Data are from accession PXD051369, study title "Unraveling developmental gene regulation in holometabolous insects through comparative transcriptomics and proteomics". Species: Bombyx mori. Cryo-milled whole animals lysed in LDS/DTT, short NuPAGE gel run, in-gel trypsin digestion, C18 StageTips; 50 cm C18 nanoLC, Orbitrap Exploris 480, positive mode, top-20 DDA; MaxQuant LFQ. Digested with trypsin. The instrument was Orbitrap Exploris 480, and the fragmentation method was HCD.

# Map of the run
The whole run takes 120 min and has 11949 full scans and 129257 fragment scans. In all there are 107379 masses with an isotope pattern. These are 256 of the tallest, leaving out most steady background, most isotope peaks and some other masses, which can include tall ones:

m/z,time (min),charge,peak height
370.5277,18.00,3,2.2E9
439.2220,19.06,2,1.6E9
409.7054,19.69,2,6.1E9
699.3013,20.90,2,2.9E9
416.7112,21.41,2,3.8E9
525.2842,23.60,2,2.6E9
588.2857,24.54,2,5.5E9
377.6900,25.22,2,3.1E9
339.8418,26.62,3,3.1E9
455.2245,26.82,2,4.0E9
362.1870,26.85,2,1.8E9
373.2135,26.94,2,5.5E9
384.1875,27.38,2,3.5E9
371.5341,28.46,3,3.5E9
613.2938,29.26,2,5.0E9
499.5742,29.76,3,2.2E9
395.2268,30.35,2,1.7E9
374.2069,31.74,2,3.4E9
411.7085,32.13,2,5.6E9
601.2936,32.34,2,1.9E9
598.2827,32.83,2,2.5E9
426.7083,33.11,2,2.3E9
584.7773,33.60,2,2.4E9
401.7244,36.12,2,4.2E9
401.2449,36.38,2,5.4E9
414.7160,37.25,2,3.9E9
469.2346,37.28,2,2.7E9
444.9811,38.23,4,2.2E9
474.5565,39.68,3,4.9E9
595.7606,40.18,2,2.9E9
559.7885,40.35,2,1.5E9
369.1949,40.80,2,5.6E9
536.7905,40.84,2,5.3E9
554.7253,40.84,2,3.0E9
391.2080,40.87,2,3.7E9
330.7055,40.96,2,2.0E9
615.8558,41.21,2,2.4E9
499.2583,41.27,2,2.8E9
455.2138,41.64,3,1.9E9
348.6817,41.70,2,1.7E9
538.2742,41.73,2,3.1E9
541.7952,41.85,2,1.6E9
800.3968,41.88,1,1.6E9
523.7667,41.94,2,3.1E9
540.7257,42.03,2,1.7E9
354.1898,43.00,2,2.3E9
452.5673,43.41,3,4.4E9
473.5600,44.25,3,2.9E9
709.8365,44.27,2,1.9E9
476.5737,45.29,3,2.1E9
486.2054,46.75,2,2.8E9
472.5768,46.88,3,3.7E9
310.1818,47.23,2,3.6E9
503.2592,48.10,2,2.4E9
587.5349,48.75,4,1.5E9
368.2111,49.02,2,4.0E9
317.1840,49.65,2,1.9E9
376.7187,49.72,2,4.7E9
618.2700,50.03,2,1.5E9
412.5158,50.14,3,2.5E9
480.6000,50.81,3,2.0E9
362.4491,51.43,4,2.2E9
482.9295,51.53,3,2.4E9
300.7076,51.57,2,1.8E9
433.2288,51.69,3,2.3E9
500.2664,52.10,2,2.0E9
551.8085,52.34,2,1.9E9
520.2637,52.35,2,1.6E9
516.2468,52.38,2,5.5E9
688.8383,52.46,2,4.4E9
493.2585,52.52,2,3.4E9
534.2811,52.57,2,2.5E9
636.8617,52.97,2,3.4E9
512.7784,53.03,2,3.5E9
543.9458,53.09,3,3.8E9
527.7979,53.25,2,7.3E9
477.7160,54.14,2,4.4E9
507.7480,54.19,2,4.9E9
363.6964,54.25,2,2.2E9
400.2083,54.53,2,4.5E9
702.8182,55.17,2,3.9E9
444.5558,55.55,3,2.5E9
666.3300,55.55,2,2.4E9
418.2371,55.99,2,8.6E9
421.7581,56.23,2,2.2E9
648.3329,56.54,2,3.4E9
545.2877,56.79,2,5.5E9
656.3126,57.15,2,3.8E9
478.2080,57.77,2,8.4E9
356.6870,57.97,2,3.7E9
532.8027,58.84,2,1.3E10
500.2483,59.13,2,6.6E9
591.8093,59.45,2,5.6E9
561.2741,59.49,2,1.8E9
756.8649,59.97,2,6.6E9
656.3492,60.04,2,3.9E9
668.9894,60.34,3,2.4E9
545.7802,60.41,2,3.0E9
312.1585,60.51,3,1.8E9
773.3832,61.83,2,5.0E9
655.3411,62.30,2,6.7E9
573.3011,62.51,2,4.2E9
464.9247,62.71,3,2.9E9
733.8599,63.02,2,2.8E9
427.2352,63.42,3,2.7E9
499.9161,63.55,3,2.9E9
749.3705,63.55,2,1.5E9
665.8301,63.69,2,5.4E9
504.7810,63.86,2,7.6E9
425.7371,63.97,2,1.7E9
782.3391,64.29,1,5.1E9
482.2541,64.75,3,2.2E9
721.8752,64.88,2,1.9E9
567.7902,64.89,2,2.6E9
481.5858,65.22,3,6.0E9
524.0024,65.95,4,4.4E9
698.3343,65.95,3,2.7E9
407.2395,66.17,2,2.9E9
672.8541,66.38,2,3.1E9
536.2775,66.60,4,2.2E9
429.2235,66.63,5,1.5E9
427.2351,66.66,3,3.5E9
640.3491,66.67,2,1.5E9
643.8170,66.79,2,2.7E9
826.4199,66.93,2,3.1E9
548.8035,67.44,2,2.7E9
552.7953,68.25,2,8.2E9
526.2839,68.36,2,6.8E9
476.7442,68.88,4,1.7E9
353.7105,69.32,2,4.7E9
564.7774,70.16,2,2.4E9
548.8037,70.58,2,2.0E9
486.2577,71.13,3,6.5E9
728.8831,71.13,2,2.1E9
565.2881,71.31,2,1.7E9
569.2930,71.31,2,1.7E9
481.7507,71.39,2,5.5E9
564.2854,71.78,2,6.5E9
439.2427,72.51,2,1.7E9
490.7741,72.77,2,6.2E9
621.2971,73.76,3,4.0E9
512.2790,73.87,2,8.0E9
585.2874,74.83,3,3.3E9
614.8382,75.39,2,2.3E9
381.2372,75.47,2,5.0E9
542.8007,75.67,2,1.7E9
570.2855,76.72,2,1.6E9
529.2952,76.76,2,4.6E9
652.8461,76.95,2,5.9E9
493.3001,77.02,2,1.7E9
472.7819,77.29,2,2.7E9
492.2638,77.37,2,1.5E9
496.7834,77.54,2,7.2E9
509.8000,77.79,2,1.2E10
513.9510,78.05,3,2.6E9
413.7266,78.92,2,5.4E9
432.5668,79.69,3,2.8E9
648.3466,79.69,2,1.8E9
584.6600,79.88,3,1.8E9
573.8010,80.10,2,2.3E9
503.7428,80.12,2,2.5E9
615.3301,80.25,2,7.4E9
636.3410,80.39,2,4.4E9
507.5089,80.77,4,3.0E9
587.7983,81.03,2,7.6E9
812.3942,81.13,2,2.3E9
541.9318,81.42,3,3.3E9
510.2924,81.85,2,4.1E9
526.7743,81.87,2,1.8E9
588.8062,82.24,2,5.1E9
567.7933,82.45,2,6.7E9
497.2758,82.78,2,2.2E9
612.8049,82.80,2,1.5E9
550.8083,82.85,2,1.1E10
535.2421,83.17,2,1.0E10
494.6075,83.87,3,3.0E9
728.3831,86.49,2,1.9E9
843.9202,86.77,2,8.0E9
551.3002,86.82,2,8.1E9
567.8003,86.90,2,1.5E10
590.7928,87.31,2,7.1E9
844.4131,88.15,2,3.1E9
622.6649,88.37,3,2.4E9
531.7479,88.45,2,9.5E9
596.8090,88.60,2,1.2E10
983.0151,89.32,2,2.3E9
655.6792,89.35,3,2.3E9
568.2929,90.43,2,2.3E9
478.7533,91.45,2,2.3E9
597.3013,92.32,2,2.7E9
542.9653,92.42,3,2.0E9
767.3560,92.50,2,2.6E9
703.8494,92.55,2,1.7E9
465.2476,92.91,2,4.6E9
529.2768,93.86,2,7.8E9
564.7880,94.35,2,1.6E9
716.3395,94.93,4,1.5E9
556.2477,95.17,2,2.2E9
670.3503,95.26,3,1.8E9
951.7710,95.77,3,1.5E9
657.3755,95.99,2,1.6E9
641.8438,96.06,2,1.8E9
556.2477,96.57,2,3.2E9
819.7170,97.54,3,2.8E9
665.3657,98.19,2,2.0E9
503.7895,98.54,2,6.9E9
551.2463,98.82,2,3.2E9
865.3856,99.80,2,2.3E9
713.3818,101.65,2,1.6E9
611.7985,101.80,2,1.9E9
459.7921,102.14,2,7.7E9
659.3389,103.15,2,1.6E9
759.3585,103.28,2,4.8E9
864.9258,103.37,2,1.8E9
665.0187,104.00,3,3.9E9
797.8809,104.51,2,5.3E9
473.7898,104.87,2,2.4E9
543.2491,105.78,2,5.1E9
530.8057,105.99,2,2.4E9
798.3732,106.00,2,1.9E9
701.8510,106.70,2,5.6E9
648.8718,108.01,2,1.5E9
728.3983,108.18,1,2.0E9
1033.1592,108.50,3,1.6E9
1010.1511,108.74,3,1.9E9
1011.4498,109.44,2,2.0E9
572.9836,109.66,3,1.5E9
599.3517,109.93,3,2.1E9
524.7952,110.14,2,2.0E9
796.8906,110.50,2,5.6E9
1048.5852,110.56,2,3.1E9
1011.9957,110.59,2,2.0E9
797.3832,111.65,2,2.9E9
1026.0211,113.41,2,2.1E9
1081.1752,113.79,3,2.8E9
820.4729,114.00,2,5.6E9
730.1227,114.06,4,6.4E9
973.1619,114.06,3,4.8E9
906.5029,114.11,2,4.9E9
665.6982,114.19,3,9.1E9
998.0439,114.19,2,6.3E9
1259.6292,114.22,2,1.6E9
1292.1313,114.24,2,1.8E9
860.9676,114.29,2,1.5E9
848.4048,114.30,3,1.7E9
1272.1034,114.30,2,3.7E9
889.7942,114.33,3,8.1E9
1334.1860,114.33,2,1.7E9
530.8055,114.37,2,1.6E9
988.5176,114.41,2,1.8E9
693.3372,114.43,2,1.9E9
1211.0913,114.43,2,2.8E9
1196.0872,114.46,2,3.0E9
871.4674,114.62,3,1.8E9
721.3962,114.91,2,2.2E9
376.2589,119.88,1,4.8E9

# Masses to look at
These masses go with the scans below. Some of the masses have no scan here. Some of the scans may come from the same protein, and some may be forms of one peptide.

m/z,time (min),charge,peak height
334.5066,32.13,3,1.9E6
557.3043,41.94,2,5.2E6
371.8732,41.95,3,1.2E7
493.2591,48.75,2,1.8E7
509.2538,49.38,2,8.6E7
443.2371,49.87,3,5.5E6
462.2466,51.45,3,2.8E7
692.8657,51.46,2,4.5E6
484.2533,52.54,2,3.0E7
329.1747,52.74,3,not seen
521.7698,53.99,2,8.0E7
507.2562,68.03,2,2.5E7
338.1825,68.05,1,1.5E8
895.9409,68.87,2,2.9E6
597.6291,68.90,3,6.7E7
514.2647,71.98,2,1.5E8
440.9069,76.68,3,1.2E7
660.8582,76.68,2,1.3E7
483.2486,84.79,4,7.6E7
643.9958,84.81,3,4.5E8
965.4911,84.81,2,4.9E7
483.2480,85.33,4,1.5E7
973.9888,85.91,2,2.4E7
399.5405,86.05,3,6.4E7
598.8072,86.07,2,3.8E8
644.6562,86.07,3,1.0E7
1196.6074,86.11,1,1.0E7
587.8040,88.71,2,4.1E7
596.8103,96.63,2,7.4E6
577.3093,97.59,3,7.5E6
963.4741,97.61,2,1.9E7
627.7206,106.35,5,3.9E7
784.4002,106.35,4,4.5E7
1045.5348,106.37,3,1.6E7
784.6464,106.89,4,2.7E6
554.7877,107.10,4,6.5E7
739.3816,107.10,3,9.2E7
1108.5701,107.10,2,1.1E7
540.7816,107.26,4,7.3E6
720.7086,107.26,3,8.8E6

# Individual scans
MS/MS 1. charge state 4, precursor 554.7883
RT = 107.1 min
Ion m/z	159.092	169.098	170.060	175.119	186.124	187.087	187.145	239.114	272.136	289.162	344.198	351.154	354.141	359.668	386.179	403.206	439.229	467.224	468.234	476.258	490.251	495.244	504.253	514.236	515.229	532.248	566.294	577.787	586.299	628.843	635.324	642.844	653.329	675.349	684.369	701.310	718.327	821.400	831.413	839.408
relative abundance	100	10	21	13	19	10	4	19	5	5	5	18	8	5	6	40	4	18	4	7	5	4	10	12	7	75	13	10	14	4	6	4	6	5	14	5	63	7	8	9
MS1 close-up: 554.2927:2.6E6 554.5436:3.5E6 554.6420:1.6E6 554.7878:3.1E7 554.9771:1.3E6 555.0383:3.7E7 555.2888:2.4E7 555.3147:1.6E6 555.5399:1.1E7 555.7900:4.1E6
Potential peptides: {"HTDLVSWK(cam)FITLWENNR": "75%", "another sequence or form": "25%"}
Protein: Low molecular mass lipoprotein PBMHP-12 (P09335), if the peptide is right
Marked peaks: imm. W (159.092), y(4) (532.248), y(5) (718.327), y(3) (403.206), b(2) (239.114), y(5)-NH3^2 (351.154), b(4) (467.224), b(9)^2 (586.299), b(5) (566.294), y(1) (175.119), y(4)-H2O (514.236), b(9)-NH3^2 (577.787), b(8)-NH3^2 (504.253), b(7) (839.408), b(3) (354.141), y(6) (831.413), b(7)-H2O (821.400), b(6) (653.329), y(3)-NH3 (386.179), y(2) (289.162), y(5)^2 (359.668), y(2)-NH3 (272.136), a(4) (439.229), b(10)^2 (642.844)

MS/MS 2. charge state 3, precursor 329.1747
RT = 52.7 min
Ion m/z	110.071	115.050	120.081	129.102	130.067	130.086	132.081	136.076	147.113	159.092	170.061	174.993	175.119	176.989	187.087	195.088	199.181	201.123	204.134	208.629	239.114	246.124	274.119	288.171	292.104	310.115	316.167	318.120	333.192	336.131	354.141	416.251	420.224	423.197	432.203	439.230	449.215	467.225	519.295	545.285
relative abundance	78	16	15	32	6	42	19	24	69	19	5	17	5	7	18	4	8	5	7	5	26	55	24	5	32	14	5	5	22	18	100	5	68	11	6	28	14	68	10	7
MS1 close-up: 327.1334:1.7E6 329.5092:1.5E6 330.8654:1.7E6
Potential peptides: {"HTDLVSWK": "99%"}
Protein: Low molecular mass lipoprotein PBMHP-12 (P09335)
Marked peaks: b(3) (354.141), imm. H (110.071), y(1) (147.113), y(3) (420.224), b(4) (467.225), internal SW-CO (246.124), y(1)-NH3 (130.086), y(1)-H2O (129.102), a(4) (439.230), b(2) (239.114), internal SW (274.119), y(2) (333.192), imm. W (159.092), b(3)-H2O (336.131), b(4)-H2O (449.215), y(4) (519.295), y(2)-NH3 (316.167)

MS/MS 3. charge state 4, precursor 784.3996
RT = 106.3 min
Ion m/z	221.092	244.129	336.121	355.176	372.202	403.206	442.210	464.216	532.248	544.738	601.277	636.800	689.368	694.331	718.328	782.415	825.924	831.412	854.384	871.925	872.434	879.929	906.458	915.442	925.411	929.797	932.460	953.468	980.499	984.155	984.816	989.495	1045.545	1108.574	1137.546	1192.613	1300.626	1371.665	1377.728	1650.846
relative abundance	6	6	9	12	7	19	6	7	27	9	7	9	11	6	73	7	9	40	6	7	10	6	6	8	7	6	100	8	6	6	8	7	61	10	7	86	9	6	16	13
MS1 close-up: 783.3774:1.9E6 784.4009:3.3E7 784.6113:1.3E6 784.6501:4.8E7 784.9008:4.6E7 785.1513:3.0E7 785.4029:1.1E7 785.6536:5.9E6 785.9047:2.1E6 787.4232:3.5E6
Potential peptides: {"IAYGDGVDKHTDLVSWK(cam)FITLWENNR": "90%"}
Protein: Low molecular mass lipoprotein PBMHP-12 (P09335)
Marked peaks: y(7) (932.460), y(9) (1192.613), y(5) (718.328), y(8) (1045.545), y(6) (831.412), y(4) (532.248), y(3) (403.206), y(10) (1377.728), y(12) (1650.846), y(10)^2 (689.368), y(17)^2 (1108.574), y(12)^2 (825.924), internal YGD (336.121), b(12)^2 (636.800), internal WK(cam) (372.202), y(11)^2 (782.415), internal YG (221.092), internal DK (244.129), y(23)^3 (929.797), y(24)^3 (984.155)

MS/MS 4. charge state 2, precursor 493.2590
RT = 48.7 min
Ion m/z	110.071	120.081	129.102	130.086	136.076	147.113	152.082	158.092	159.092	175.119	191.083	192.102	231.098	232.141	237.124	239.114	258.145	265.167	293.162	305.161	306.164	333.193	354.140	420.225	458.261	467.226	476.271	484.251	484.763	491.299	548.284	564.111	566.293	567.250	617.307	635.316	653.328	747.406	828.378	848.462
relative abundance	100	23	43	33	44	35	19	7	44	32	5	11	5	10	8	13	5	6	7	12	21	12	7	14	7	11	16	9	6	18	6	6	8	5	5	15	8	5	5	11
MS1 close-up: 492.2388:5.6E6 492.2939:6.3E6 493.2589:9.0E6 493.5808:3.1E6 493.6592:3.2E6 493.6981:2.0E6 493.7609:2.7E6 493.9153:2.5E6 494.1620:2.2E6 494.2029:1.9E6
The same neutral mass as scan 2, in a different charge state, but 4 min earlier. The peaks in common include scan 2's b(2), b(3), b(4), y(1), y(2) and y(3).
Potential peptides: {"HTDLVSWK": "99%"}
Protein: Low molecular mass lipoprotein PBMHP-12 (P09335)
Marked peaks: imm. H (110.071), imm. W (159.092), y(1)-H2O (129.102), y(1) (147.113), y(1)-NH3 (130.086), b(6)-H2O (635.316), y(3) (420.225), b(2) (239.114), y(2) (333.193), b(4) (467.226), prec-H2O^2 (484.251), b(6) (653.328), b(5) (566.293), b(3) (354.140), b(5)-H2O (548.284), y(6) (747.406)

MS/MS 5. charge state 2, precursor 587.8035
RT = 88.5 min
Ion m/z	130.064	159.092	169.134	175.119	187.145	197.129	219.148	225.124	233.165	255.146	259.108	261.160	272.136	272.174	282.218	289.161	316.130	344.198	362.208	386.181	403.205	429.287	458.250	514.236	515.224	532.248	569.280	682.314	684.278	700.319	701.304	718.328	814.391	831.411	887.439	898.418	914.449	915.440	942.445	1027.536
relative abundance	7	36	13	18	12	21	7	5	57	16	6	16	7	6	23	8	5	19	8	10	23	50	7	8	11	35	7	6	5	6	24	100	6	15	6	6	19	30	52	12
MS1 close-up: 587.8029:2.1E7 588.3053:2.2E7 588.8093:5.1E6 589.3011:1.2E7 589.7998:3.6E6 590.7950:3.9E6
Against scan 3, this peptide measures about 1959.98 Da lighter. The peaks in common include scan 3's y(3), y(4), y(5) and y(6).
Potential peptides: {"FIT(-h2o)LWENNR": "90%"}
Protein: Low molecular mass lipoprotein PBMHP-12 (P09335) (or a close relative)
Marked peaks: y(5) (718.328), a(2) (233.165), imm. W (159.092), y(4) (532.248), y(5)-NH3 (701.304), y(3) (403.205), internal IT(-h2o) (197.129), b(3) (344.198), y(7) (914.449), y(1) (175.119), b(2) (261.160), y(6) (831.411), internal IT(-h2o)-CO (169.134), y(8) (1027.536), y(4)-NH3 (515.224), y(3)-NH3 (386.181), y(2) (289.161), y(4)-H2O (514.236), y(2)-NH3 (272.136), y(6)-NH3 (814.391), y(5)-H2O (700.319), internal WE (316.130)

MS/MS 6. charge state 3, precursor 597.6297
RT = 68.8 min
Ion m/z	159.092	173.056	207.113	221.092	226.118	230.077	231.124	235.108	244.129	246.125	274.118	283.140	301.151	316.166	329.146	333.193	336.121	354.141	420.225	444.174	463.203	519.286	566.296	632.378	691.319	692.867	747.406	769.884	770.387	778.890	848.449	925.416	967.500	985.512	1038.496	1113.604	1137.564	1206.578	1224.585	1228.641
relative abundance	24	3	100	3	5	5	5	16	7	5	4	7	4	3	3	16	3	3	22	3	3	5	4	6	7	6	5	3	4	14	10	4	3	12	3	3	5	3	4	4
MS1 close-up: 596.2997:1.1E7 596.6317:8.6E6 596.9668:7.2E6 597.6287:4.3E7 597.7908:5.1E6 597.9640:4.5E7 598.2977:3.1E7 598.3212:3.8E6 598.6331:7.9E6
Relative to scan 4, the neutral mass is about 805.36 Da heavier. The peaks in common include scan 4's y(2), y(3) and y(6).
Potential peptides: {"AYGDGVDKHTDLVSWK": "99%"}
Protein: Low molecular mass lipoprotein PBMHP-12 (P09335)
Marked peaks: a(2) (207.113), imm. W (159.092), y(3) (420.225), y(2) (333.193), b(2) (235.108), y(14)^2 (778.890), y(8) (985.512), y(7) (848.449), internal DK (244.129), y(5) (632.378), y(12)^2 (692.867), internal GDG (230.077), y(6) (747.406), y(10) (1228.641), y(14)-H2O^2 13C (770.387), b(9)-H2O (925.416), b(3)-H2O (274.118), y(2)-NH3 (316.166), y(14)-H2O^2 (769.884), internal YG (221.092), internal YGD (336.121), y(8)-H2O (967.500), internal GD (173.056), y(9) (1113.604), internal GDGV (329.146), internal HTD (354.141)

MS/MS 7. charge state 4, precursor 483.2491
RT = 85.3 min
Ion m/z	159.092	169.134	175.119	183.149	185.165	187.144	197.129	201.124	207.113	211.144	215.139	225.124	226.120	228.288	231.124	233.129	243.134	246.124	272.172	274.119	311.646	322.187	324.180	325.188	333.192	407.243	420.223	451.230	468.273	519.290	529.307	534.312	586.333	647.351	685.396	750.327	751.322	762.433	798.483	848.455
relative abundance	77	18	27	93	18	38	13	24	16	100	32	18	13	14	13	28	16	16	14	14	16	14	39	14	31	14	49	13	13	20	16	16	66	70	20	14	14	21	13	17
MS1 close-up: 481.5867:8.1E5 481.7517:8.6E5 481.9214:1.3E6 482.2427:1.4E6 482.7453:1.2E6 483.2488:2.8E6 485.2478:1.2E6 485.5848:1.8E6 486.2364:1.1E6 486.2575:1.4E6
Potential peptides: {"(+26)-IAYGDGVDKHTDLVSWK": "35%", "another sequence or form": "65%"}
Protein: Low molecular mass lipoprotein PBMHP-12 (P09335), if the peptide is right
Marked peaks: b(2) (211.144), a(2) (183.149), imm. W (159.092), y(3) (420.223), y(2) (333.192), y(4) (519.290), y(7) (848.455)

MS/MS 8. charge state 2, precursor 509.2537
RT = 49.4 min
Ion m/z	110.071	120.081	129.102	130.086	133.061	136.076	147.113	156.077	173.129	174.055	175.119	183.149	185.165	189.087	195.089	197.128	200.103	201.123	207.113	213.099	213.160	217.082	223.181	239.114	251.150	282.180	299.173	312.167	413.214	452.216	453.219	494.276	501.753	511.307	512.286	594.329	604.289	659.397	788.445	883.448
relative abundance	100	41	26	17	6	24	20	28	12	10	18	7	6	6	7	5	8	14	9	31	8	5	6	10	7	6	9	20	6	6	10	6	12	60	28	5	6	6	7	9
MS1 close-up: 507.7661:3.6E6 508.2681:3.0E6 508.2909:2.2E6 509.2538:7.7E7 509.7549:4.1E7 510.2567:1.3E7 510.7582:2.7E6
Potential peptides: {"HTDLVSW(diox)K": "30%", "another sequence or form": "70%"}
Protein: Low molecular mass lipoprotein PBMHP-12 (P09335), if the peptide is right
Marked peaks: imm. H (110.071), y(1)-H2O (129.102), y(1) (147.113), y(1)-NH3 (130.086), b(2) (239.114), y(3) (452.216)

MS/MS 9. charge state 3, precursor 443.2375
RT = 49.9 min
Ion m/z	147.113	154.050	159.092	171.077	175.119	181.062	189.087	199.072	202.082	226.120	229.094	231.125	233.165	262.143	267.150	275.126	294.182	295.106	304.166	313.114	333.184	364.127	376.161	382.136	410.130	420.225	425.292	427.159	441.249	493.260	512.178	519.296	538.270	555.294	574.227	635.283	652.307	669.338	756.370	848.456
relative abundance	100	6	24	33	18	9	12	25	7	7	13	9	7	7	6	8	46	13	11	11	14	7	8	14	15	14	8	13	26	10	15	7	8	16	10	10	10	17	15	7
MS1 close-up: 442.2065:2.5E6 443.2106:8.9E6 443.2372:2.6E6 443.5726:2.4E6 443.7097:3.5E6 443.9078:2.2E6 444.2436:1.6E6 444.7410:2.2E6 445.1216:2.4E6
Relative to scan 2, this peptide measures about 342.19 Da heavier. The peaks in common include scan 2's y(1), y(3) and y(4).
Potential peptides: {"VDKHTDLVSWK": "99%"}
Protein: Low molecular mass lipoprotein PBMHP-12 (P09335)
Marked peaks: y(1) (147.113), imm. W (159.092), y(3) (420.225), y(8)^2 (493.260), y(7) (848.456), y(4) (519.296)

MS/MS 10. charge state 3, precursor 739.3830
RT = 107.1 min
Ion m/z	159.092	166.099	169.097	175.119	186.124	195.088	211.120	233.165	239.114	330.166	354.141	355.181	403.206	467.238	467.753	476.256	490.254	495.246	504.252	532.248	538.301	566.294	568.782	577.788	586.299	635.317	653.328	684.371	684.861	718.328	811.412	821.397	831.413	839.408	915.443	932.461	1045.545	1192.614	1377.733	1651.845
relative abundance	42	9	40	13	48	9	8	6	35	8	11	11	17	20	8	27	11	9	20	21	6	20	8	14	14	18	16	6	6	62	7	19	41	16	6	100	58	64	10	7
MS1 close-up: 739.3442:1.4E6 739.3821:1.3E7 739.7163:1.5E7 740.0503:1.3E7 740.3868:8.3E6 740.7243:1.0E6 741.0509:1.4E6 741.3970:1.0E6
Against scan 3, the neutral mass is about 918.44 Da lighter. Recurring here: that scan's y(3), y(4), y(5), y(6), y(7), y(8), y(9) and y(10).
Potential peptides: {"HTDLVSWK(cam)FITLWENNR": "90%"}
Protein: Low molecular mass lipoprotein PBMHP-12 (P09335)
Marked peaks: y(7) (932.461), y(9) (1192.614), y(5) (718.328), y(8) (1045.545), imm. W (159.092), y(6) (831.413), b(2) (239.114), y(4) (532.248), b(5) (566.294), b(8)-NH3^2 (504.252), b(7)-H2O (821.397), b(6)-H2O (635.317), y(3) (403.206), b(6) (653.328), b(7) (839.408), b(9)^2 (586.299), b(9)-NH3^2 (577.788), y(1) (175.119), b(3) (354.141), y(10) (1377.733), a(2) (211.120), internal TDL (330.166), a(7) (811.412), a(5) (538.301)

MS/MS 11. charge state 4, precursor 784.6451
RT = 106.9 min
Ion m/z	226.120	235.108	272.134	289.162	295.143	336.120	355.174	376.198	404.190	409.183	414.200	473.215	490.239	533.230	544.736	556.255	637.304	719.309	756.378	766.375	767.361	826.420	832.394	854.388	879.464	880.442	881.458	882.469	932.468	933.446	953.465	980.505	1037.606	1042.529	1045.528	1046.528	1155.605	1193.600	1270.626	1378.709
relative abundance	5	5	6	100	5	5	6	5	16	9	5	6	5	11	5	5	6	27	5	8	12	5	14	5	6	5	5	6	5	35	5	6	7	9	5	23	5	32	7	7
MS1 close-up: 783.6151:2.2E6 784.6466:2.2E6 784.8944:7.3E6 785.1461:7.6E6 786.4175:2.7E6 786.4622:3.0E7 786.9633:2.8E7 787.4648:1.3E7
Potential peptides: {"IAYGDGVDKHTDLVSWK(cm)FITLWENNR": "35%", "another sequence or form": "65%"}
Protein: Low molecular mass lipoprotein PBMHP-12 (P09335), if the peptide is right
Marked peaks: y(2) (289.162), y(10) (1378.709), y(2)-NH3 (272.134), y(25)^4 (756.378), y(8) (1045.528), internal YGD (336.120), y(7) (932.468), y(12)^2 (826.420)

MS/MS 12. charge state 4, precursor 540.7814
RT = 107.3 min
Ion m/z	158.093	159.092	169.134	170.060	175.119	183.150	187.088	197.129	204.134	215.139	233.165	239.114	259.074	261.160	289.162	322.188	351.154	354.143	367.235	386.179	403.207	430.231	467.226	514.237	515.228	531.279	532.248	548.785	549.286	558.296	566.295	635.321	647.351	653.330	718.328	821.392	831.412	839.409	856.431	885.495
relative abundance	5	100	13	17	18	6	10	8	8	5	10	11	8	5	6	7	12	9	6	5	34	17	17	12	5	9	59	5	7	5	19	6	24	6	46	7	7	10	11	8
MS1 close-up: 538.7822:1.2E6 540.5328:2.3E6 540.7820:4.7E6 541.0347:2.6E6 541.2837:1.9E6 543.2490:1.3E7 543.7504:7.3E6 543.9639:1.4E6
Potential peptides: {"HTDLVSWKFITLWENNR via the M+1 peak": "99%"}
Protein: Low molecular mass lipoprotein PBMHP-12 (P09335)
Marked peaks: imm. W (159.092), y(4) (532.248), y(5) (718.328), y(3) (403.207), b(5) (566.295), y(1) (175.119), b(4) (467.226), y(4)-H2O (514.237), y(5)-NH3^2 (351.154), b(2) (239.114), b(7) (839.409), internal FI-CO (233.165), b(3) (354.143), internal IT-H2O (197.129), internal SWKF (549.286), y(6) (831.412), b(7)-H2O (821.392), y(2) (289.162), b(6) (653.330), b(6)-H2O (635.321), internal FI (261.160), y(1)-NH3 (158.093), y(4)-NH3 (515.228), internal IT (215.139), b(9)-H2O^2 (548.785), y(3)-NH3 (386.179)

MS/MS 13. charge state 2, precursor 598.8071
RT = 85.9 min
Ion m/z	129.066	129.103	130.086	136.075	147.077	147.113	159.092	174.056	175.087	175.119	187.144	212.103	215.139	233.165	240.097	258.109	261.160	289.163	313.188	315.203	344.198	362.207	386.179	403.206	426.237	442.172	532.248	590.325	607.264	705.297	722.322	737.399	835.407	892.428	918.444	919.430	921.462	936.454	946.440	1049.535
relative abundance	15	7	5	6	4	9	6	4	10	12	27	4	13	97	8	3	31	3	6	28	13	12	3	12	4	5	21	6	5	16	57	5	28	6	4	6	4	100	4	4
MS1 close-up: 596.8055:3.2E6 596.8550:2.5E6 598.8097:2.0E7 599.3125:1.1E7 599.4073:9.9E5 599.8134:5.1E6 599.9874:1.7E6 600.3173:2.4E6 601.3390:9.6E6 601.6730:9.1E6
Against scan 5, the neutral mass is about 22.01 Da heavier. Shared peaks include scan 5's b(2), y(1), y(2), y(3) and y(4). Shifted by that mass: scan 5's y(7) to 936.454, y(8) to 1049.535.
Potential peptides: {"FITLW(kyn)ENNR": "90%"}
Protein: Low molecular mass lipoprotein PBMHP-12 (P09335) (or a close relative)
Marked peaks: y(7) (936.454), a(2) (233.165), y(5) (722.322), b(2) (261.160), y(6) (835.407), internal IT-CO (187.144), y(4) (532.248), y(5)-NH3 (705.297), b(3)-H2O (344.198), internal IT (215.139), b(3) (362.207), y(3) (403.206), y(1) (175.119), y(7)-NH3 (919.430), imm. W (159.092), y(7)-H2O (918.444), y(8) (1049.535), y(3)-NH3 (386.179), y(2) (289.163)

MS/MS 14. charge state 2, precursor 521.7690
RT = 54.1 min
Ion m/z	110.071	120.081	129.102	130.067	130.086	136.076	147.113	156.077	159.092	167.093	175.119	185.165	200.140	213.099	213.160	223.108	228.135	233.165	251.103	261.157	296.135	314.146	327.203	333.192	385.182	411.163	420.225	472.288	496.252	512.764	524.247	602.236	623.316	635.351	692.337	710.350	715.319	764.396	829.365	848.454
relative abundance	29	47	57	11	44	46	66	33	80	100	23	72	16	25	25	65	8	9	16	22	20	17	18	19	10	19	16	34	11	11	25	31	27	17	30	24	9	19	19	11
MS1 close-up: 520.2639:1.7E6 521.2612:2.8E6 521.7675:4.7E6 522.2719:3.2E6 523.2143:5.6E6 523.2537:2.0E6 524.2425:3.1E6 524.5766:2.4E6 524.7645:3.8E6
Relative to scan 4, this peptide measures about 57.02 Da heavier. Shared peaks include scan 4's y(1), y(2) and y(3). Shifted by that mass: scan 4's b(2) to 296.135, b(3) to 411.163, b(4) to 524.247, b(5) to 623.316, b(6) to 710.350.
Potential peptides: {"H(cam)TDLVSWK": "80%", "(cam)-HTDLVSWK": "10%"}
Protein: Low molecular mass lipoprotein PBMHP-12 (P09335)
Marked peaks under the best match: a(1) (167.093), imm. W (159.092), internal LV-CO (185.165), y(1) (147.113), y(1)-H2O (129.102), y(1)-NH3 (130.086), b(6)-H2O (692.337), imm. H (110.071), b(5) (623.316), internal LV (213.160), b(4) (524.247), b(6) (710.350), b(2) (296.135), y(2) (333.192), b(3) (411.163), y(3) (420.225), a(4) (496.252), prec-H2O^2 (512.764), y(7) (848.454)

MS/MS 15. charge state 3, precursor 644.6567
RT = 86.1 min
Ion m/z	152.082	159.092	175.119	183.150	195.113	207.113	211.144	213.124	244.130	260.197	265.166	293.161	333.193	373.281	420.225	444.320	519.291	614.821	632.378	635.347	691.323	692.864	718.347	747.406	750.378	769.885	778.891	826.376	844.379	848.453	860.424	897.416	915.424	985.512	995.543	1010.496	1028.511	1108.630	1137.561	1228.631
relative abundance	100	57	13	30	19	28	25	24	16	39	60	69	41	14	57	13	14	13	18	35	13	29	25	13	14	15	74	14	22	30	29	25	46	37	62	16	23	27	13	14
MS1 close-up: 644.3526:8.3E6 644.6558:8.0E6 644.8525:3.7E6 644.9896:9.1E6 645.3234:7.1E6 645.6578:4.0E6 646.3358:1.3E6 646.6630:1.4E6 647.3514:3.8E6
Relative to scan 6, the neutral mass is about 141.08 Da heavier. Shared peaks include scan 6's y(3), y(5), y(6), y(7), y(8), y(10), y(12)^2 and y(14)^2.
Potential peptides: {"(fo)-IAYGDGVDKHTDLVSWK": "75%", "another sequence or form": "25%"}
Protein: Low molecular mass lipoprotein PBMHP-12 (P09335), if the peptide is right
Marked peaks: y(14)^2 (778.891), y(3) (420.225), imm. W (159.092), y(2) (333.193), y(8) (985.512), y(7) (848.453), y(12)^2 (692.864), y(15)^2 (860.424), b(2) (213.124), b(2)-H2O (195.113), y(5) (632.378), internal DK (244.130), y(14)-H2O^2 (769.885), y(13)^2 (750.378), y(4) (519.291), y(10) (1228.631), y(6) (747.406), y(10)^2 (614.821)

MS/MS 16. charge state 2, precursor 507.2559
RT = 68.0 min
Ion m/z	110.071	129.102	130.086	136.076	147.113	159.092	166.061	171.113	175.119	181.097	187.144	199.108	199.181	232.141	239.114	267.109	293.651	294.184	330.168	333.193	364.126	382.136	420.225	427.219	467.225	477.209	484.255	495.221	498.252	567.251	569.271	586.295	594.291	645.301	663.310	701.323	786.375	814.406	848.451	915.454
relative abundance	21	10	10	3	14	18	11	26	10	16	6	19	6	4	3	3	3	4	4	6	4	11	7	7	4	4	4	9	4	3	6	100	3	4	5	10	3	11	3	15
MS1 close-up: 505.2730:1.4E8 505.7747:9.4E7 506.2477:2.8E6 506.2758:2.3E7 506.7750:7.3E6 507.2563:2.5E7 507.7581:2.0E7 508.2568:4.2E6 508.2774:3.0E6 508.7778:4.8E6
Against scan 4, this peptide measures about 27.99 Da heavier. Recurring here: that scan's y(1), y(2) and y(3). Shifted by that mass: that scan's b(2) to 267.109, b(3) to 382.136, b(4) to 495.221, b(5) to 594.291.
Potential peptides: {"(fo)-HTDLVSWK": "90%"}
Protein: Low molecular mass lipoprotein PBMHP-12 (P09335)
Marked peaks: imm. H (110.071), imm. W (159.092), y(1) (147.113), b(3) (382.136), b(1) (166.061), y(1)-NH3 (130.086), y(1)-H2O (129.102), b(4) (495.221), y(3) (420.225), y(2) (333.193), b(6)-H2O (663.310), prec-H2O^2 (498.252), a(4) (467.225), internal TDL (330.168), b(4)-H2O (477.209), b(3)-H2O (364.126), b(2) (267.109), y(7) (848.451), a(2) (239.114), b(5) (594.291)

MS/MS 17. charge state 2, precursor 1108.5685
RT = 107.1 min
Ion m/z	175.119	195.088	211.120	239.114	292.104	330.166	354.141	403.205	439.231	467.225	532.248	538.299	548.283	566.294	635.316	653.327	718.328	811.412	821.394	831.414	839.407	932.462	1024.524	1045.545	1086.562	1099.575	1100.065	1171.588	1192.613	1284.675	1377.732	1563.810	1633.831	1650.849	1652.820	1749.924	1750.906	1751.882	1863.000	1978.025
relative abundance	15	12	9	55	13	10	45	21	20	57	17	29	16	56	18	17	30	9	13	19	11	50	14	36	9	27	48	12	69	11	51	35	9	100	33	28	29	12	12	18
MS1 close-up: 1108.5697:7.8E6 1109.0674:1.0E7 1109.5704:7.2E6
Same neutral mass as scan 10, in a different charge state and at about the same time. Shared peaks include scan 10's y(3), y(4), y(5), y(6), y(7), y(8), y(9) and y(10).
Potential peptides: {"HTDLVSWK(cam)FITLWENNR": "90%"}
Protein: Low molecular mass lipoprotein PBMHP-12 (P09335)
Marked peaks: y(12) (1650.849), y(9) (1192.613), b(4) (467.225), b(5) (566.294), b(2) (239.114), y(10) (1377.732), y(7) (932.462), prec-NH3^2 (1100.065), b(3) (354.141), y(8) (1045.545), y(11) (1563.810), y(5) (718.328), a(5) (538.299), y(13) (1749.924), y(3) (403.205), a(4) (439.231), y(6) (831.414), b(6)-H2O (635.316), y(15) (1978.025), y(4) (532.248), b(6) (653.327), b(5)-H2O (548.283), y(1) (175.119), b(8) (1024.524), b(7)-H2O (821.394), b(9) (1171.588), y(14) (1863.000), b(7) (839.407), b(10) (1284.675), internal TDL (330.166), a(2) (211.120), a(7) (811.412)

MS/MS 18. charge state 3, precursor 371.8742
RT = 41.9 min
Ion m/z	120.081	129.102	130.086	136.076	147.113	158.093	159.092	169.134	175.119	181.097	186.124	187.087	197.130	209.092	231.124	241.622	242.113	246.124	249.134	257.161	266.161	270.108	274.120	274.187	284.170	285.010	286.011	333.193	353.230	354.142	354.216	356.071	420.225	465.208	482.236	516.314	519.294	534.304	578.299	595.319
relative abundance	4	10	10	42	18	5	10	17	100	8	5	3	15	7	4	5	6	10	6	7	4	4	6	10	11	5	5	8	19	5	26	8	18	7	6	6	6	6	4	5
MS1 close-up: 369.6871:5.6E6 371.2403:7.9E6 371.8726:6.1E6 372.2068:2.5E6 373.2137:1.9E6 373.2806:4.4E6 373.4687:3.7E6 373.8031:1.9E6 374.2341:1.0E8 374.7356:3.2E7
Compared with scan 4, the neutral mass is about 128.10 Da heavier. The peaks in common include that scan's y(1), y(2) and y(3). Moved by the same mass: that scan's b(3) to 482.236 (b(4) here), b(4) to 595.319 (b(5) here).
Potential peptides: {"KHTDLVSWK": "99%"}
Protein: Low molecular mass lipoprotein PBMHP-12 (P09335)
Marked peaks: y(3) (420.225), y(1) (147.113), imm. W (159.092), y(1)-H2O (129.102), y(1)-NH3 (130.086), y(2) (333.193), b(4)-NH3 (465.208), y(4) (519.294), b(2)-NH3 (249.134), b(4) (482.236), b(4)^2 (241.622), b(5) (595.319), internal HTD (354.142), b(5)-NH3 (578.299), b(2) (266.161)

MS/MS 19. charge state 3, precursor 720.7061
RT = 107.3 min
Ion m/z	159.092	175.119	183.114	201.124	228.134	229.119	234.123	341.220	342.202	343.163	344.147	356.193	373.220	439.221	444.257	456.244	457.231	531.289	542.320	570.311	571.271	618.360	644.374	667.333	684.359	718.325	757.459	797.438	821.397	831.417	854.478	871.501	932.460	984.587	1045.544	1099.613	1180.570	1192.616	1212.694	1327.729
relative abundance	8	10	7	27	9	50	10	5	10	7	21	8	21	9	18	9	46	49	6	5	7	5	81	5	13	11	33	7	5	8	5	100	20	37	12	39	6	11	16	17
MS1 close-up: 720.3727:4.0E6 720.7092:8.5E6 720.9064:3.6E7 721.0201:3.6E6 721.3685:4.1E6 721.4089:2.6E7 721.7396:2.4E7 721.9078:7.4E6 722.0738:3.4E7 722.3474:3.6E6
Potential peptides: {"HTDLVSWKFITLWENNR via the M+1 peak": "90%"}
Protein: Low molecular mass lipoprotein PBMHP-12 (P09335)
Marked peaks: y(7) (932.460), y(8) (1045.544), y(5) (718.325), y(9) (1192.616), y(1) (175.119), imm. W (159.092), y(6) (831.417), b(7)-H2O (821.397)

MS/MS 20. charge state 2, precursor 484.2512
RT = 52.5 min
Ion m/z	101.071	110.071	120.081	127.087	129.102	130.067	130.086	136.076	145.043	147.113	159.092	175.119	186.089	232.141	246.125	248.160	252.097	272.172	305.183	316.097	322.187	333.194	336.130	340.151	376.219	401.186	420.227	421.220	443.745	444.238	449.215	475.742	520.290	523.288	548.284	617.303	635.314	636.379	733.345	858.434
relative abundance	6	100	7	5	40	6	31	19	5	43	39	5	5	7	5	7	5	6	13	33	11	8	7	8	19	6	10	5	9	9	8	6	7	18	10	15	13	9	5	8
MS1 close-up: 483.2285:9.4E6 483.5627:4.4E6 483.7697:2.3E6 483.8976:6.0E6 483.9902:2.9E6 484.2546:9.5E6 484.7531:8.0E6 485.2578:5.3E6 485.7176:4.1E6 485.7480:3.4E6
Relative to scan 2, this peptide measures about 18.01 Da lighter. The peaks in common include scan 2's y(1), y(2) and y(3). Shifted by that mass: that scan's b(3) to 336.130, b(4) to 449.215.
Potential peptides: {"HTD(-h2o)LVSWK": "50%", "HT(-h2o)DLVSWK": "35%", "another sequence or form": "15%"}
Protein: Low molecular mass lipoprotein PBMHP-12 (P09335)
Marked peaks under the best match: imm. H (110.071), y(1) (147.113), y(1)-H2O (129.102), imm. W (159.092), y(1)-NH3 (130.086), b(6)-H2O (617.303), b(6) (635.314), y(3) (420.227), b(5) (548.284), y(2) (333.194), b(4) (449.215), a(5) (520.290), b(3) (336.130), prec-NH3^2 (475.742), a(4) (421.220)

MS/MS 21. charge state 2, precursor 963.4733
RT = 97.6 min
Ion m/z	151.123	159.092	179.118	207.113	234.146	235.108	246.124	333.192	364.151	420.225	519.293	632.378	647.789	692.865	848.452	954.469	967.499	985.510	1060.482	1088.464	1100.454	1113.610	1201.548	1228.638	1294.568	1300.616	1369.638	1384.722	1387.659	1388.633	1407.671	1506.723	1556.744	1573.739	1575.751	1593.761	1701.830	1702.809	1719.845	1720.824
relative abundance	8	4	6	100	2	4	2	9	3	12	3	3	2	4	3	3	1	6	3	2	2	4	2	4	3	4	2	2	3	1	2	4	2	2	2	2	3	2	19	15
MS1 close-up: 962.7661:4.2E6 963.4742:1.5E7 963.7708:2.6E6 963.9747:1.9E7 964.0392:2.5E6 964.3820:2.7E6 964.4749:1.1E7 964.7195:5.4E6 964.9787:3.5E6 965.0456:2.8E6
Potential peptides: unassigned

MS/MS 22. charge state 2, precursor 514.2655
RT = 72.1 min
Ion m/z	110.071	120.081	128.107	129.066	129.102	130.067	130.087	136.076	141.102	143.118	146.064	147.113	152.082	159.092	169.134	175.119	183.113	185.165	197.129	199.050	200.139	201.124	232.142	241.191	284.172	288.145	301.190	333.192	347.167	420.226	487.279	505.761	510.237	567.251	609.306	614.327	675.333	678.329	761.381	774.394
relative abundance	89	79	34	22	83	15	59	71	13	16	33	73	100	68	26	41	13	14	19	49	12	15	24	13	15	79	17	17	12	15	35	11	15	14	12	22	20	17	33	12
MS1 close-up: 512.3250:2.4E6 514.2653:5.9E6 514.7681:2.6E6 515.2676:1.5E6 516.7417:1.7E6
Potential peptides: {"(ac)-HTDLVSWK": "40%", "another sequence or form": "60%"}
Protein: Low molecular mass lipoprotein PBMHP-12 (P09335), if the peptide is right
Marked peaks: a(1) (152.082), imm. H (110.071), y(1)-H2O (129.102), y(1) (147.113), imm. W (159.092), y(1)-NH3 (130.087), y(2) (333.192), y(3) (420.226)

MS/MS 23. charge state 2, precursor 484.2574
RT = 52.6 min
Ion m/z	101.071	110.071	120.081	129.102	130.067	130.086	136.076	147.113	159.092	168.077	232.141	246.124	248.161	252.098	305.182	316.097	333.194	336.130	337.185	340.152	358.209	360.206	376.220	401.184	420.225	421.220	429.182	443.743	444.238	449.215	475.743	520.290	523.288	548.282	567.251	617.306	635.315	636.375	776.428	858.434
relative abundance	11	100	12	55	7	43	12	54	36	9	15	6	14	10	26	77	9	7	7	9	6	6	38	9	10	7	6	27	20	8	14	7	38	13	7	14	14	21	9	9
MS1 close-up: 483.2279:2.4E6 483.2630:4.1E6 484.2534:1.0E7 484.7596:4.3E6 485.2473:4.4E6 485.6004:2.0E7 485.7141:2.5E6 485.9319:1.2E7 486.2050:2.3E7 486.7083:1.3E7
Against scan 2, the neutral mass is about 18.00 Da lighter. Shared peaks include scan 2's y(1), y(2) and y(3). Shifted by that mass: that scan's b(3) to 336.130, b(4) to 449.215.
Potential peptides: {"HTD(-h2o)LVSWK": "50%", "HT(-h2o)DLVSWK": "35%", "another sequence or form": "15%"}
Protein: Low molecular mass lipoprotein PBMHP-12 (P09335)
Marked peaks under the best match: imm. H (110.071), y(1)-H2O (129.102), y(1) (147.113), y(1)-NH3 (130.086), imm. W (159.092), prec-NH3^2 (475.743), b(6) (635.315), b(6)-H2O (617.306), b(5) (548.282), y(3) (420.225), y(2) (333.194), b(4) (449.215), a(5) (520.290), b(3) (336.130), a(4) (421.220)

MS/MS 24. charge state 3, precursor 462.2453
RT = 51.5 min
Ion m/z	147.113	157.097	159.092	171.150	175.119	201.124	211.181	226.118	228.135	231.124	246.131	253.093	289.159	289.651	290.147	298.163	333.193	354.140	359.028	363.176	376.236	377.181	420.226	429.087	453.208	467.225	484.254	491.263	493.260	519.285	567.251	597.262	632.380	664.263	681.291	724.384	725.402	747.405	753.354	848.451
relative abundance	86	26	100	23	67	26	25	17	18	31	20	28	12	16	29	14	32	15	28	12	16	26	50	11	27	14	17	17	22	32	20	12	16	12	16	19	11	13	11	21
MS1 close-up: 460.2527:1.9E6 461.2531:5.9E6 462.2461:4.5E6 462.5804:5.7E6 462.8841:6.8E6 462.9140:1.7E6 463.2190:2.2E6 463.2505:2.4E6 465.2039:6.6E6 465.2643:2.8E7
Against scan 9, the neutral mass is about 57.02 Da heavier. Shared peaks include scan 9's y(1), y(3), y(7) and y(8)^2.
Potential peptides: {"GVDKHTDLVSWK": "99%"}
Protein: Low molecular mass lipoprotein PBMHP-12 (P09335)
Marked peaks: imm. W (159.092), y(1) (147.113), y(3) (420.226), y(2) (333.193), b(2) (157.097), b(7)^2 (377.181), y(8)^2 (493.260), y(7) (848.451), y(8)-H2O^2 (484.254), y(5) (632.380), internal HTD (354.140), internal HTDL (467.225), y(6) (747.405), b(7) (753.354)

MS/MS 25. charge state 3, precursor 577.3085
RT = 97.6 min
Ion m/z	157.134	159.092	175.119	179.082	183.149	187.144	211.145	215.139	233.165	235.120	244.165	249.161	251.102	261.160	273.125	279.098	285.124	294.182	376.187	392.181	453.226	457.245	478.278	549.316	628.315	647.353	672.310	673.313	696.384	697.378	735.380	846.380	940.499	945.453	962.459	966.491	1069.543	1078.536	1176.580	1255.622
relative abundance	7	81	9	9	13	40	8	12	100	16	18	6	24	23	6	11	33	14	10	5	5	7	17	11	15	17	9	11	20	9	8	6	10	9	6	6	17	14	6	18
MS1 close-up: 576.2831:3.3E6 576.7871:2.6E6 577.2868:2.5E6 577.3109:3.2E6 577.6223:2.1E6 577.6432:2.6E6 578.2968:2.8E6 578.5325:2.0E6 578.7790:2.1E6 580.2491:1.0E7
Potential peptides: {"FITLWENNRVYFK": "99%"}
Protein: Low molecular mass lipoprotein PBMHP-12 (P09335) (or a close relative)
Marked peaks: a(2) (233.165), imm. W (159.092), internal IT-CO (187.144), b(2) (261.160), y(9) (1255.622), y(8) (1069.543), y(9)^2 (628.315), y(2) (294.182), internal IT (215.139), y(7) (940.499), y(11)^2 (735.380), y(3) (457.245)

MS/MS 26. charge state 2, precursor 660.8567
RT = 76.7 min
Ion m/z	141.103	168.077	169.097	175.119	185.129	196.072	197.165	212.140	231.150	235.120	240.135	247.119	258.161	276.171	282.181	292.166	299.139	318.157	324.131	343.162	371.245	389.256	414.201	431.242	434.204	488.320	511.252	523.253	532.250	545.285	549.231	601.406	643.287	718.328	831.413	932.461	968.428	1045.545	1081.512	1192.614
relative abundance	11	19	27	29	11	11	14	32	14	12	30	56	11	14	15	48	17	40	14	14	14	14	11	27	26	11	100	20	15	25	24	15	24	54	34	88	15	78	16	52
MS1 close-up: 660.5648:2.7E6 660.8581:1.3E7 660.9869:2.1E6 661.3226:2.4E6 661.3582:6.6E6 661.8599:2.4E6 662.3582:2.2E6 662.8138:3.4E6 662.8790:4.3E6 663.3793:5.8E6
Relative to scan 17, the neutral mass is about 895.42 Da lighter. Shared peaks include that scan's y(1), y(4), y(5), y(6), y(7), y(8) and y(9). Moved by the same mass: that scan's b(9) to 276.171 (b(2) here), b(10) to 389.256 (b(3) here).
Potential peptides: {"KFITLWENNR": "99%"}
Protein: Low molecular mass lipoprotein PBMHP-12 (P09335) (or a close relative)
Marked peaks: y(7) (932.461), y(8) (1045.545), y(5) (718.328), y(9) (1192.614), y(6) (831.413), y(1) (175.119), y(4) (532.250), b(3) (389.256), b(2) (276.171), b(3)-H2O (371.245), b(2)-H2O (258.161)

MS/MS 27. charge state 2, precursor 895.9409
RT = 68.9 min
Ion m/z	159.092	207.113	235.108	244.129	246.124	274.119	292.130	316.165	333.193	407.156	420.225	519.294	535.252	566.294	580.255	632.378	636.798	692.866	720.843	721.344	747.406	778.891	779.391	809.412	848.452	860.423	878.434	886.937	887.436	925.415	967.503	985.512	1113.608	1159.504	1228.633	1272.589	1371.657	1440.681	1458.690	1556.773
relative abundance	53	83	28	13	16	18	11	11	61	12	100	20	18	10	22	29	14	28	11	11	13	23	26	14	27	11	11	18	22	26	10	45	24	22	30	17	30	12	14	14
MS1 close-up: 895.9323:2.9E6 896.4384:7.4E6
Same neutral mass as scan 6, in a different charge state and at about the same time. Shared peaks include scan 6's y(5), y(6), y(7), y(8), y(9), y(10), y(12)^2 and y(14)^2.
Potential peptides: {"AYGDGVDKHTDLVSWK": "99%"}
Protein: Low molecular mass lipoprotein PBMHP-12 (P09335)
Marked peaks: y(3) (420.225), a(2) (207.113), y(2) (333.193), imm. W (159.092), y(8) (985.512), y(10) (1228.633), b(13) (1371.657), y(5) (632.378), y(12)^2 (692.866), b(2) (235.108), y(7) (848.452), y(14)^2 13C (779.391), b(9)-H2O (925.415), y(9) (1113.608), y(14)^2 (778.891), prec-NH3^2 (887.436), b(11) (1159.504), b(11)^2 (580.255), y(4) (519.294), prec-H2O^2 (886.937), b(3)-H2O (274.119), b(12) (1272.589), y(14) (1556.773), b(14) (1458.690), b(12)^2 (636.798), y(6) (747.406), internal DK (244.129), b(14)-H2O (1440.681), b(4) (407.156), b(3) (292.130), b(14)-H2O^2 13C (721.344), b(14)-H2O^2 (720.843), y(15)^2 (860.423), y(2)-NH3 (316.165), y(8)-H2O (967.503)

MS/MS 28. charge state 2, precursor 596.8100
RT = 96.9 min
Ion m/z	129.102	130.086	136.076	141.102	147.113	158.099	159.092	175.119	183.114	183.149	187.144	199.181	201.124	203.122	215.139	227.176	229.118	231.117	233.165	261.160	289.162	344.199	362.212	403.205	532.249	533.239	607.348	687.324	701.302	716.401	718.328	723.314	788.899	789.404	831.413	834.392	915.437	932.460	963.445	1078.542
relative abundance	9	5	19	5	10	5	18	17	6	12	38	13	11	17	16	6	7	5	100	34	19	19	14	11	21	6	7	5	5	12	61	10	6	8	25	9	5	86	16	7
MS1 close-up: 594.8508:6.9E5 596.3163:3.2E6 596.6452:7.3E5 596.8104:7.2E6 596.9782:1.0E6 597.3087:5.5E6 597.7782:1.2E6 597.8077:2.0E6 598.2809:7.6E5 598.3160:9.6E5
Relative to scan 13, the neutral mass is about 3.99 Da lighter. The peaks in common include scan 13's b(2), b(3), y(1), y(2), y(3) and y(4). Shifted by that mass: scan 13's y(5) to 718.328, y(6) to 831.413, y(7) to 932.460.
Potential peptides: {"FITLWENNR": "99%"}
Protein: Low molecular mass lipoprotein PBMHP-12 (P09335) (or a close relative)
Marked peaks: a(2) (233.165), y(7) (932.460), y(5) (718.328), internal IT-CO (187.144), b(2) (261.160), y(6) (831.413), y(4) (532.249), y(2) (289.162), b(3)-H2O (344.199), imm. W (159.092), y(1) (175.119), internal IT (215.139), b(3) (362.212), y(3) (403.205), y(5)-NH3 (701.302), y(7)-NH3 (915.437)

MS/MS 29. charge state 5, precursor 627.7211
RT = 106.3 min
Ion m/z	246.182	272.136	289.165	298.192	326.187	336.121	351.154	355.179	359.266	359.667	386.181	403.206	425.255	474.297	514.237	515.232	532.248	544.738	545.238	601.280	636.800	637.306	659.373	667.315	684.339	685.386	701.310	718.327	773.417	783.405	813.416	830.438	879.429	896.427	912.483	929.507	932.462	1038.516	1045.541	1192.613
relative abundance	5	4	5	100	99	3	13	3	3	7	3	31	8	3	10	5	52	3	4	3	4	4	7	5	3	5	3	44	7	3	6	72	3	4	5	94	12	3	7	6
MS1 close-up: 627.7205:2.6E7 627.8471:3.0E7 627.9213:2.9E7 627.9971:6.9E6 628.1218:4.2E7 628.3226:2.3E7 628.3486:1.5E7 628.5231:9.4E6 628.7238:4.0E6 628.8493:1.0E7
Potential peptides: {"IAYGDGVDKHTDLVSWK(cam)FITLWENNR": "35%", "another sequence or form": "65%"}
Protein: Low molecular mass lipoprotein PBMHP-12 (P09335), if the peptide is right
Marked peaks: y(4) (532.248), y(5) (718.327), y(3) (403.206), y(5)-NH3^2 (351.154), y(7) (932.462), y(4)-H2O (514.237), y(5)^2 (359.667), y(8) (1045.541), y(9) (1192.613), y(2) (289.165), b(12)^2 13C (637.306), b(12)^2 (636.800), y(2)-NH3 (272.136), y(3)-NH3 (386.181), b(13)-H2O^2 (684.339), b(16)^2 (879.429), internal YGD (336.121)

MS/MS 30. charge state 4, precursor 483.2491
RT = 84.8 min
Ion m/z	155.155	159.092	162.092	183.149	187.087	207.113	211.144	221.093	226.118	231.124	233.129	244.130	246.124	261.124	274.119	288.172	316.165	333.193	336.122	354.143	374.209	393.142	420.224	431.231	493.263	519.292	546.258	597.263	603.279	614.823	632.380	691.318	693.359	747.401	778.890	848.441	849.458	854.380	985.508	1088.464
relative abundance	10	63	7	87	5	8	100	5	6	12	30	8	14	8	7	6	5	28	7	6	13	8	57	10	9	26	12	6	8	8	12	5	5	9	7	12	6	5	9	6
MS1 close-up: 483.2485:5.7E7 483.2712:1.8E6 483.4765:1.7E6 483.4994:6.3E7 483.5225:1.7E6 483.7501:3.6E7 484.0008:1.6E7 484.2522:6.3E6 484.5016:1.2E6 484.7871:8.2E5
Against scan 6, this peptide measures about 139.10 Da heavier. Recurring here: that scan's y(2), y(3), y(5), y(6), y(7), y(8) and y(14)^2. Shifted by that mass: scan 6's b(2) to 374.209 (b(3) here).
Potential peptides: {"(+26)-IAYGDGVDKHTDLVSWK": "85%", "another sequence or form": "15%"}
Protein: Low molecular mass lipoprotein PBMHP-12 (P09335)
Marked peaks: b(2) (211.144), a(2) (183.149), imm. W (159.092), y(3) (420.224), y(2) (333.193), y(4) (519.292), internal SW-CO (246.124), b(3) (374.209), y(5) (632.380), y(7) (848.441), b(5) (546.258), b(4) (431.231), y(8) (985.508), y(8)^2 (493.263), y(6) (747.401), internal YGDG (393.142), internal DK (244.130), b(6) (603.279), y(10)^2 (614.823), internal SW (274.119), y(14)^2 (778.890), internal YGD (336.122), internal HTD (354.143), y(2)-NH3 (316.165), internal YG (221.093)

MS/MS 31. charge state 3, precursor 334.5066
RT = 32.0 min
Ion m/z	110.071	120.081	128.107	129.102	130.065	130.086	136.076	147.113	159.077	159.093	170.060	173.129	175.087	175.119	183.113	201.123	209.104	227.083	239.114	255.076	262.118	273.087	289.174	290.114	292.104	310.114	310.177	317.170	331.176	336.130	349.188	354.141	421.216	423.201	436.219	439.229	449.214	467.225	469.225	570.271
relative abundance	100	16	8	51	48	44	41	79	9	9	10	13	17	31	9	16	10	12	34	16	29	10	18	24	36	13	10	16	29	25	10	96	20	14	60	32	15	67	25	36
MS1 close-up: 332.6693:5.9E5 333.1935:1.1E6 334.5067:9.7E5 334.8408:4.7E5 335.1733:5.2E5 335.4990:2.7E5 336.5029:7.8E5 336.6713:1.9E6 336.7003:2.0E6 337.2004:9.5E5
Compared with scan 4, the neutral mass is about 15.99 Da heavier. The peaks in common include that scan's b(2), b(3), b(4) and y(1). Moved by the same mass: scan 4's y(2) to 349.188, y(3) to 436.219.
Potential peptides: {"HTDLVSW(ox)K": "90%"}
Protein: Low molecular mass lipoprotein PBMHP-12 (P09335)
Marked peaks: imm. H (110.071), b(3) (354.141), y(1) (147.113), b(4) (467.225), y(3) (436.219), y(1)-H2O (129.102), y(1)-NH3 (130.086), b(2) (239.114), a(4) (439.229), internal SW(ox)-CO (262.118), y(2)-H2O (331.176), b(3)-H2O (336.130), internal SW(ox) (290.114), b(4)-H2O (449.214), y(2) (349.188), imm. W (159.093)

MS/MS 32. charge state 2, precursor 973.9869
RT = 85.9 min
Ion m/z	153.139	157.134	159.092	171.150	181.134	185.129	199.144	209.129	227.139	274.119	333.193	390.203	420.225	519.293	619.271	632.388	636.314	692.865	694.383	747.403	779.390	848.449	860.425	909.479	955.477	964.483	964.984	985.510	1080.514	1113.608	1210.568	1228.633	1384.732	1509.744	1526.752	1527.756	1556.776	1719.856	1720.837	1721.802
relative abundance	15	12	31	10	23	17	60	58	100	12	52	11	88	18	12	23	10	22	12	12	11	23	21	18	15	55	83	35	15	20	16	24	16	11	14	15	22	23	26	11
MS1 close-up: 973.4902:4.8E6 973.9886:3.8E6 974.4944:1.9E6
Against scan 30, the neutral mass is about 16.99 Da heavier. The peaks in common include that scan's y(2), y(3), y(4), y(6), y(7) and y(8).
Potential peptides: {"(carb)-IAYGDGVDKHTDLVSWK": "70%", "another sequence or form": "30%"}
Protein: Low molecular mass lipoprotein PBMHP-12 (P09335), if the peptide is right
Marked peaks: y(3) (420.225), prec-H2O^2 (964.984), y(2) (333.193), y(8) (985.510), imm. W (159.092), y(10) (1228.633), y(15) (1719.856), y(7) (848.449), y(12)^2 (692.865), y(14) (1556.776), y(15)^2 (860.425), y(9) (1113.608), y(4) (519.293), y(12) (1384.732), b(14) (1527.756), internal SW (274.119), y(6) (747.403), b(14)-H2O (1509.744)

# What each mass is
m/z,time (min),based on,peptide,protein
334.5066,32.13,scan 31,HTDLVSW(ox)K,Low molecular mass lipoprotein PBMHP-12 (P09335)
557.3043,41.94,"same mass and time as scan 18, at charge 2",KHTDLVSWK,Low molecular mass lipoprotein PBMHP-12 (P09335)
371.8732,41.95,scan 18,KHTDLVSWK,Low molecular mass lipoprotein PBMHP-12 (P09335)
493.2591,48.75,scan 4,HTDLVSWK,Low molecular mass lipoprotein PBMHP-12 (P09335)
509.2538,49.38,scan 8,HTDLVSW(diox)K (only a guess),"Low molecular mass lipoprotein PBMHP-12 (P09335), if the peptide is right"
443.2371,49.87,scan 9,VDKHTDLVSWK,Low molecular mass lipoprotein PBMHP-12 (P09335)
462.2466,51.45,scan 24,GVDKHTDLVSWK,Low molecular mass lipoprotein PBMHP-12 (P09335)
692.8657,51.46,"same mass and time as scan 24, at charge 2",GVDKHTDLVSWK,Low molecular mass lipoprotein PBMHP-12 (P09335)
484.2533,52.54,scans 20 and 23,HTD(-h2o)LVSWK (site uncertain),Low molecular mass lipoprotein PBMHP-12 (P09335)
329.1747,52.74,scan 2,HTDLVSWK,Low molecular mass lipoprotein PBMHP-12 (P09335)
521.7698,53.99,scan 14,H(cam)TDLVSWK (site uncertain),Low molecular mass lipoprotein PBMHP-12 (P09335)
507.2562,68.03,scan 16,(fo)-HTDLVSWK,Low molecular mass lipoprotein PBMHP-12 (P09335)
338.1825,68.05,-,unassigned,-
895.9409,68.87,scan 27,AYGDGVDKHTDLVSWK,Low molecular mass lipoprotein PBMHP-12 (P09335)
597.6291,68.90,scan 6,AYGDGVDKHTDLVSWK,Low molecular mass lipoprotein PBMHP-12 (P09335)
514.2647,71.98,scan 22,(ac)-HTDLVSWK (only a guess),"Low molecular mass lipoprotein PBMHP-12 (P09335), if the peptide is right"
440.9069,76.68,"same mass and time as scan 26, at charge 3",KFITLWENNR,Low molecular mass lipoprotein PBMHP-12 (P09335) (or a close relative)
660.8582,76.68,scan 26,KFITLWENNR,Low molecular mass lipoprotein PBMHP-12 (P09335) (or a close relative)
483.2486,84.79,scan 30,(+26)-IAYGDGVDKHTDLVSWK,Low molecular mass lipoprotein PBMHP-12 (P09335)
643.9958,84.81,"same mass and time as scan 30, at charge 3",(+26)-IAYGDGVDKHTDLVSWK,Low molecular mass lipoprotein PBMHP-12 (P09335)
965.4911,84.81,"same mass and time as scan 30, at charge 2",(+26)-IAYGDGVDKHTDLVSWK,Low molecular mass lipoprotein PBMHP-12 (P09335)
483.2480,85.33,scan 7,(+26)-IAYGDGVDKHTDLVSWK (only a guess),"Low molecular mass lipoprotein PBMHP-12 (P09335), if the peptide is right"
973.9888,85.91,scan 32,(carb)-IAYGDGVDKHTDLVSWK (uncertain),"Low molecular mass lipoprotein PBMHP-12 (P09335), if the peptide is right"
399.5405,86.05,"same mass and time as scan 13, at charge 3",FITLW(kyn)ENNR,Low molecular mass lipoprotein PBMHP-12 (P09335) (or a close relative)
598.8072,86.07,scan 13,FITLW(kyn)ENNR,Low molecular mass lipoprotein PBMHP-12 (P09335) (or a close relative)
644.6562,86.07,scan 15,(fo)-IAYGDGVDKHTDLVSWK (uncertain),"Low molecular mass lipoprotein PBMHP-12 (P09335), if the peptide is right"
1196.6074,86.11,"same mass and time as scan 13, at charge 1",FITLW(kyn)ENNR,Low molecular mass lipoprotein PBMHP-12 (P09335) (or a close relative)
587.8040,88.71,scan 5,FIT(-h2o)LWENNR,Low molecular mass lipoprotein PBMHP-12 (P09335) (or a close relative)
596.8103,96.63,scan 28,FITLWENNR,Low molecular mass lipoprotein PBMHP-12 (P09335) (or a close relative)
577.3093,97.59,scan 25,FITLWENNRVYFK,Low molecular mass lipoprotein PBMHP-12 (P09335) (or a close relative)
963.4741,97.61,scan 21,unassigned,-
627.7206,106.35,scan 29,IAYGDGVDKHTDLVSWK(cam)FITLWENNR (only a guess),"Low molecular mass lipoprotein PBMHP-12 (P09335), if the peptide is right"
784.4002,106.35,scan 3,IAYGDGVDKHTDLVSWK(cam)FITLWENNR,Low molecular mass lipoprotein PBMHP-12 (P09335)
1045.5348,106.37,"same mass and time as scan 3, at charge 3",IAYGDGVDKHTDLVSWK(cam)FITLWENNR,Low molecular mass lipoprotein PBMHP-12 (P09335)
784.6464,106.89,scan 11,IAYGDGVDKHTDLVSWK(cm)FITLWENNR (only a guess),"Low molecular mass lipoprotein PBMHP-12 (P09335), if the peptide is right"
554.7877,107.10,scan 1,HTDLVSWK(cam)FITLWENNR (uncertain),"Low molecular mass lipoprotein PBMHP-12 (P09335), if the peptide is right"
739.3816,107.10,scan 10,HTDLVSWK(cam)FITLWENNR,Low molecular mass lipoprotein PBMHP-12 (P09335)
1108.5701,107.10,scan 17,HTDLVSWK(cam)FITLWENNR,Low molecular mass lipoprotein PBMHP-12 (P09335)
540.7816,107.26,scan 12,HTDLVSWKFITLWENNR via the M+1 peak,Low molecular mass lipoprotein PBMHP-12 (P09335)
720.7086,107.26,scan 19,HTDLVSWKFITLWENNR via the M+1 peak,Low molecular mass lipoprotein PBMHP-12 (P09335)

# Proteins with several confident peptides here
- Scans 2, 3, 4, 5, 6, 9, 10, 12, 13, 14, 16, 17, 18, 19, 20, 23, 24, 25, 26, 27, 28, 30 and 31: 11 peptides of Low molecular mass lipoprotein PBMHP-12 (P09335). These scans cover residues 137-166 of its 264 residues. 3 of the peptides could also come from a close relative. Scans 1, 7, 8, 11, 15, 22, 29 and 32 may belong here too.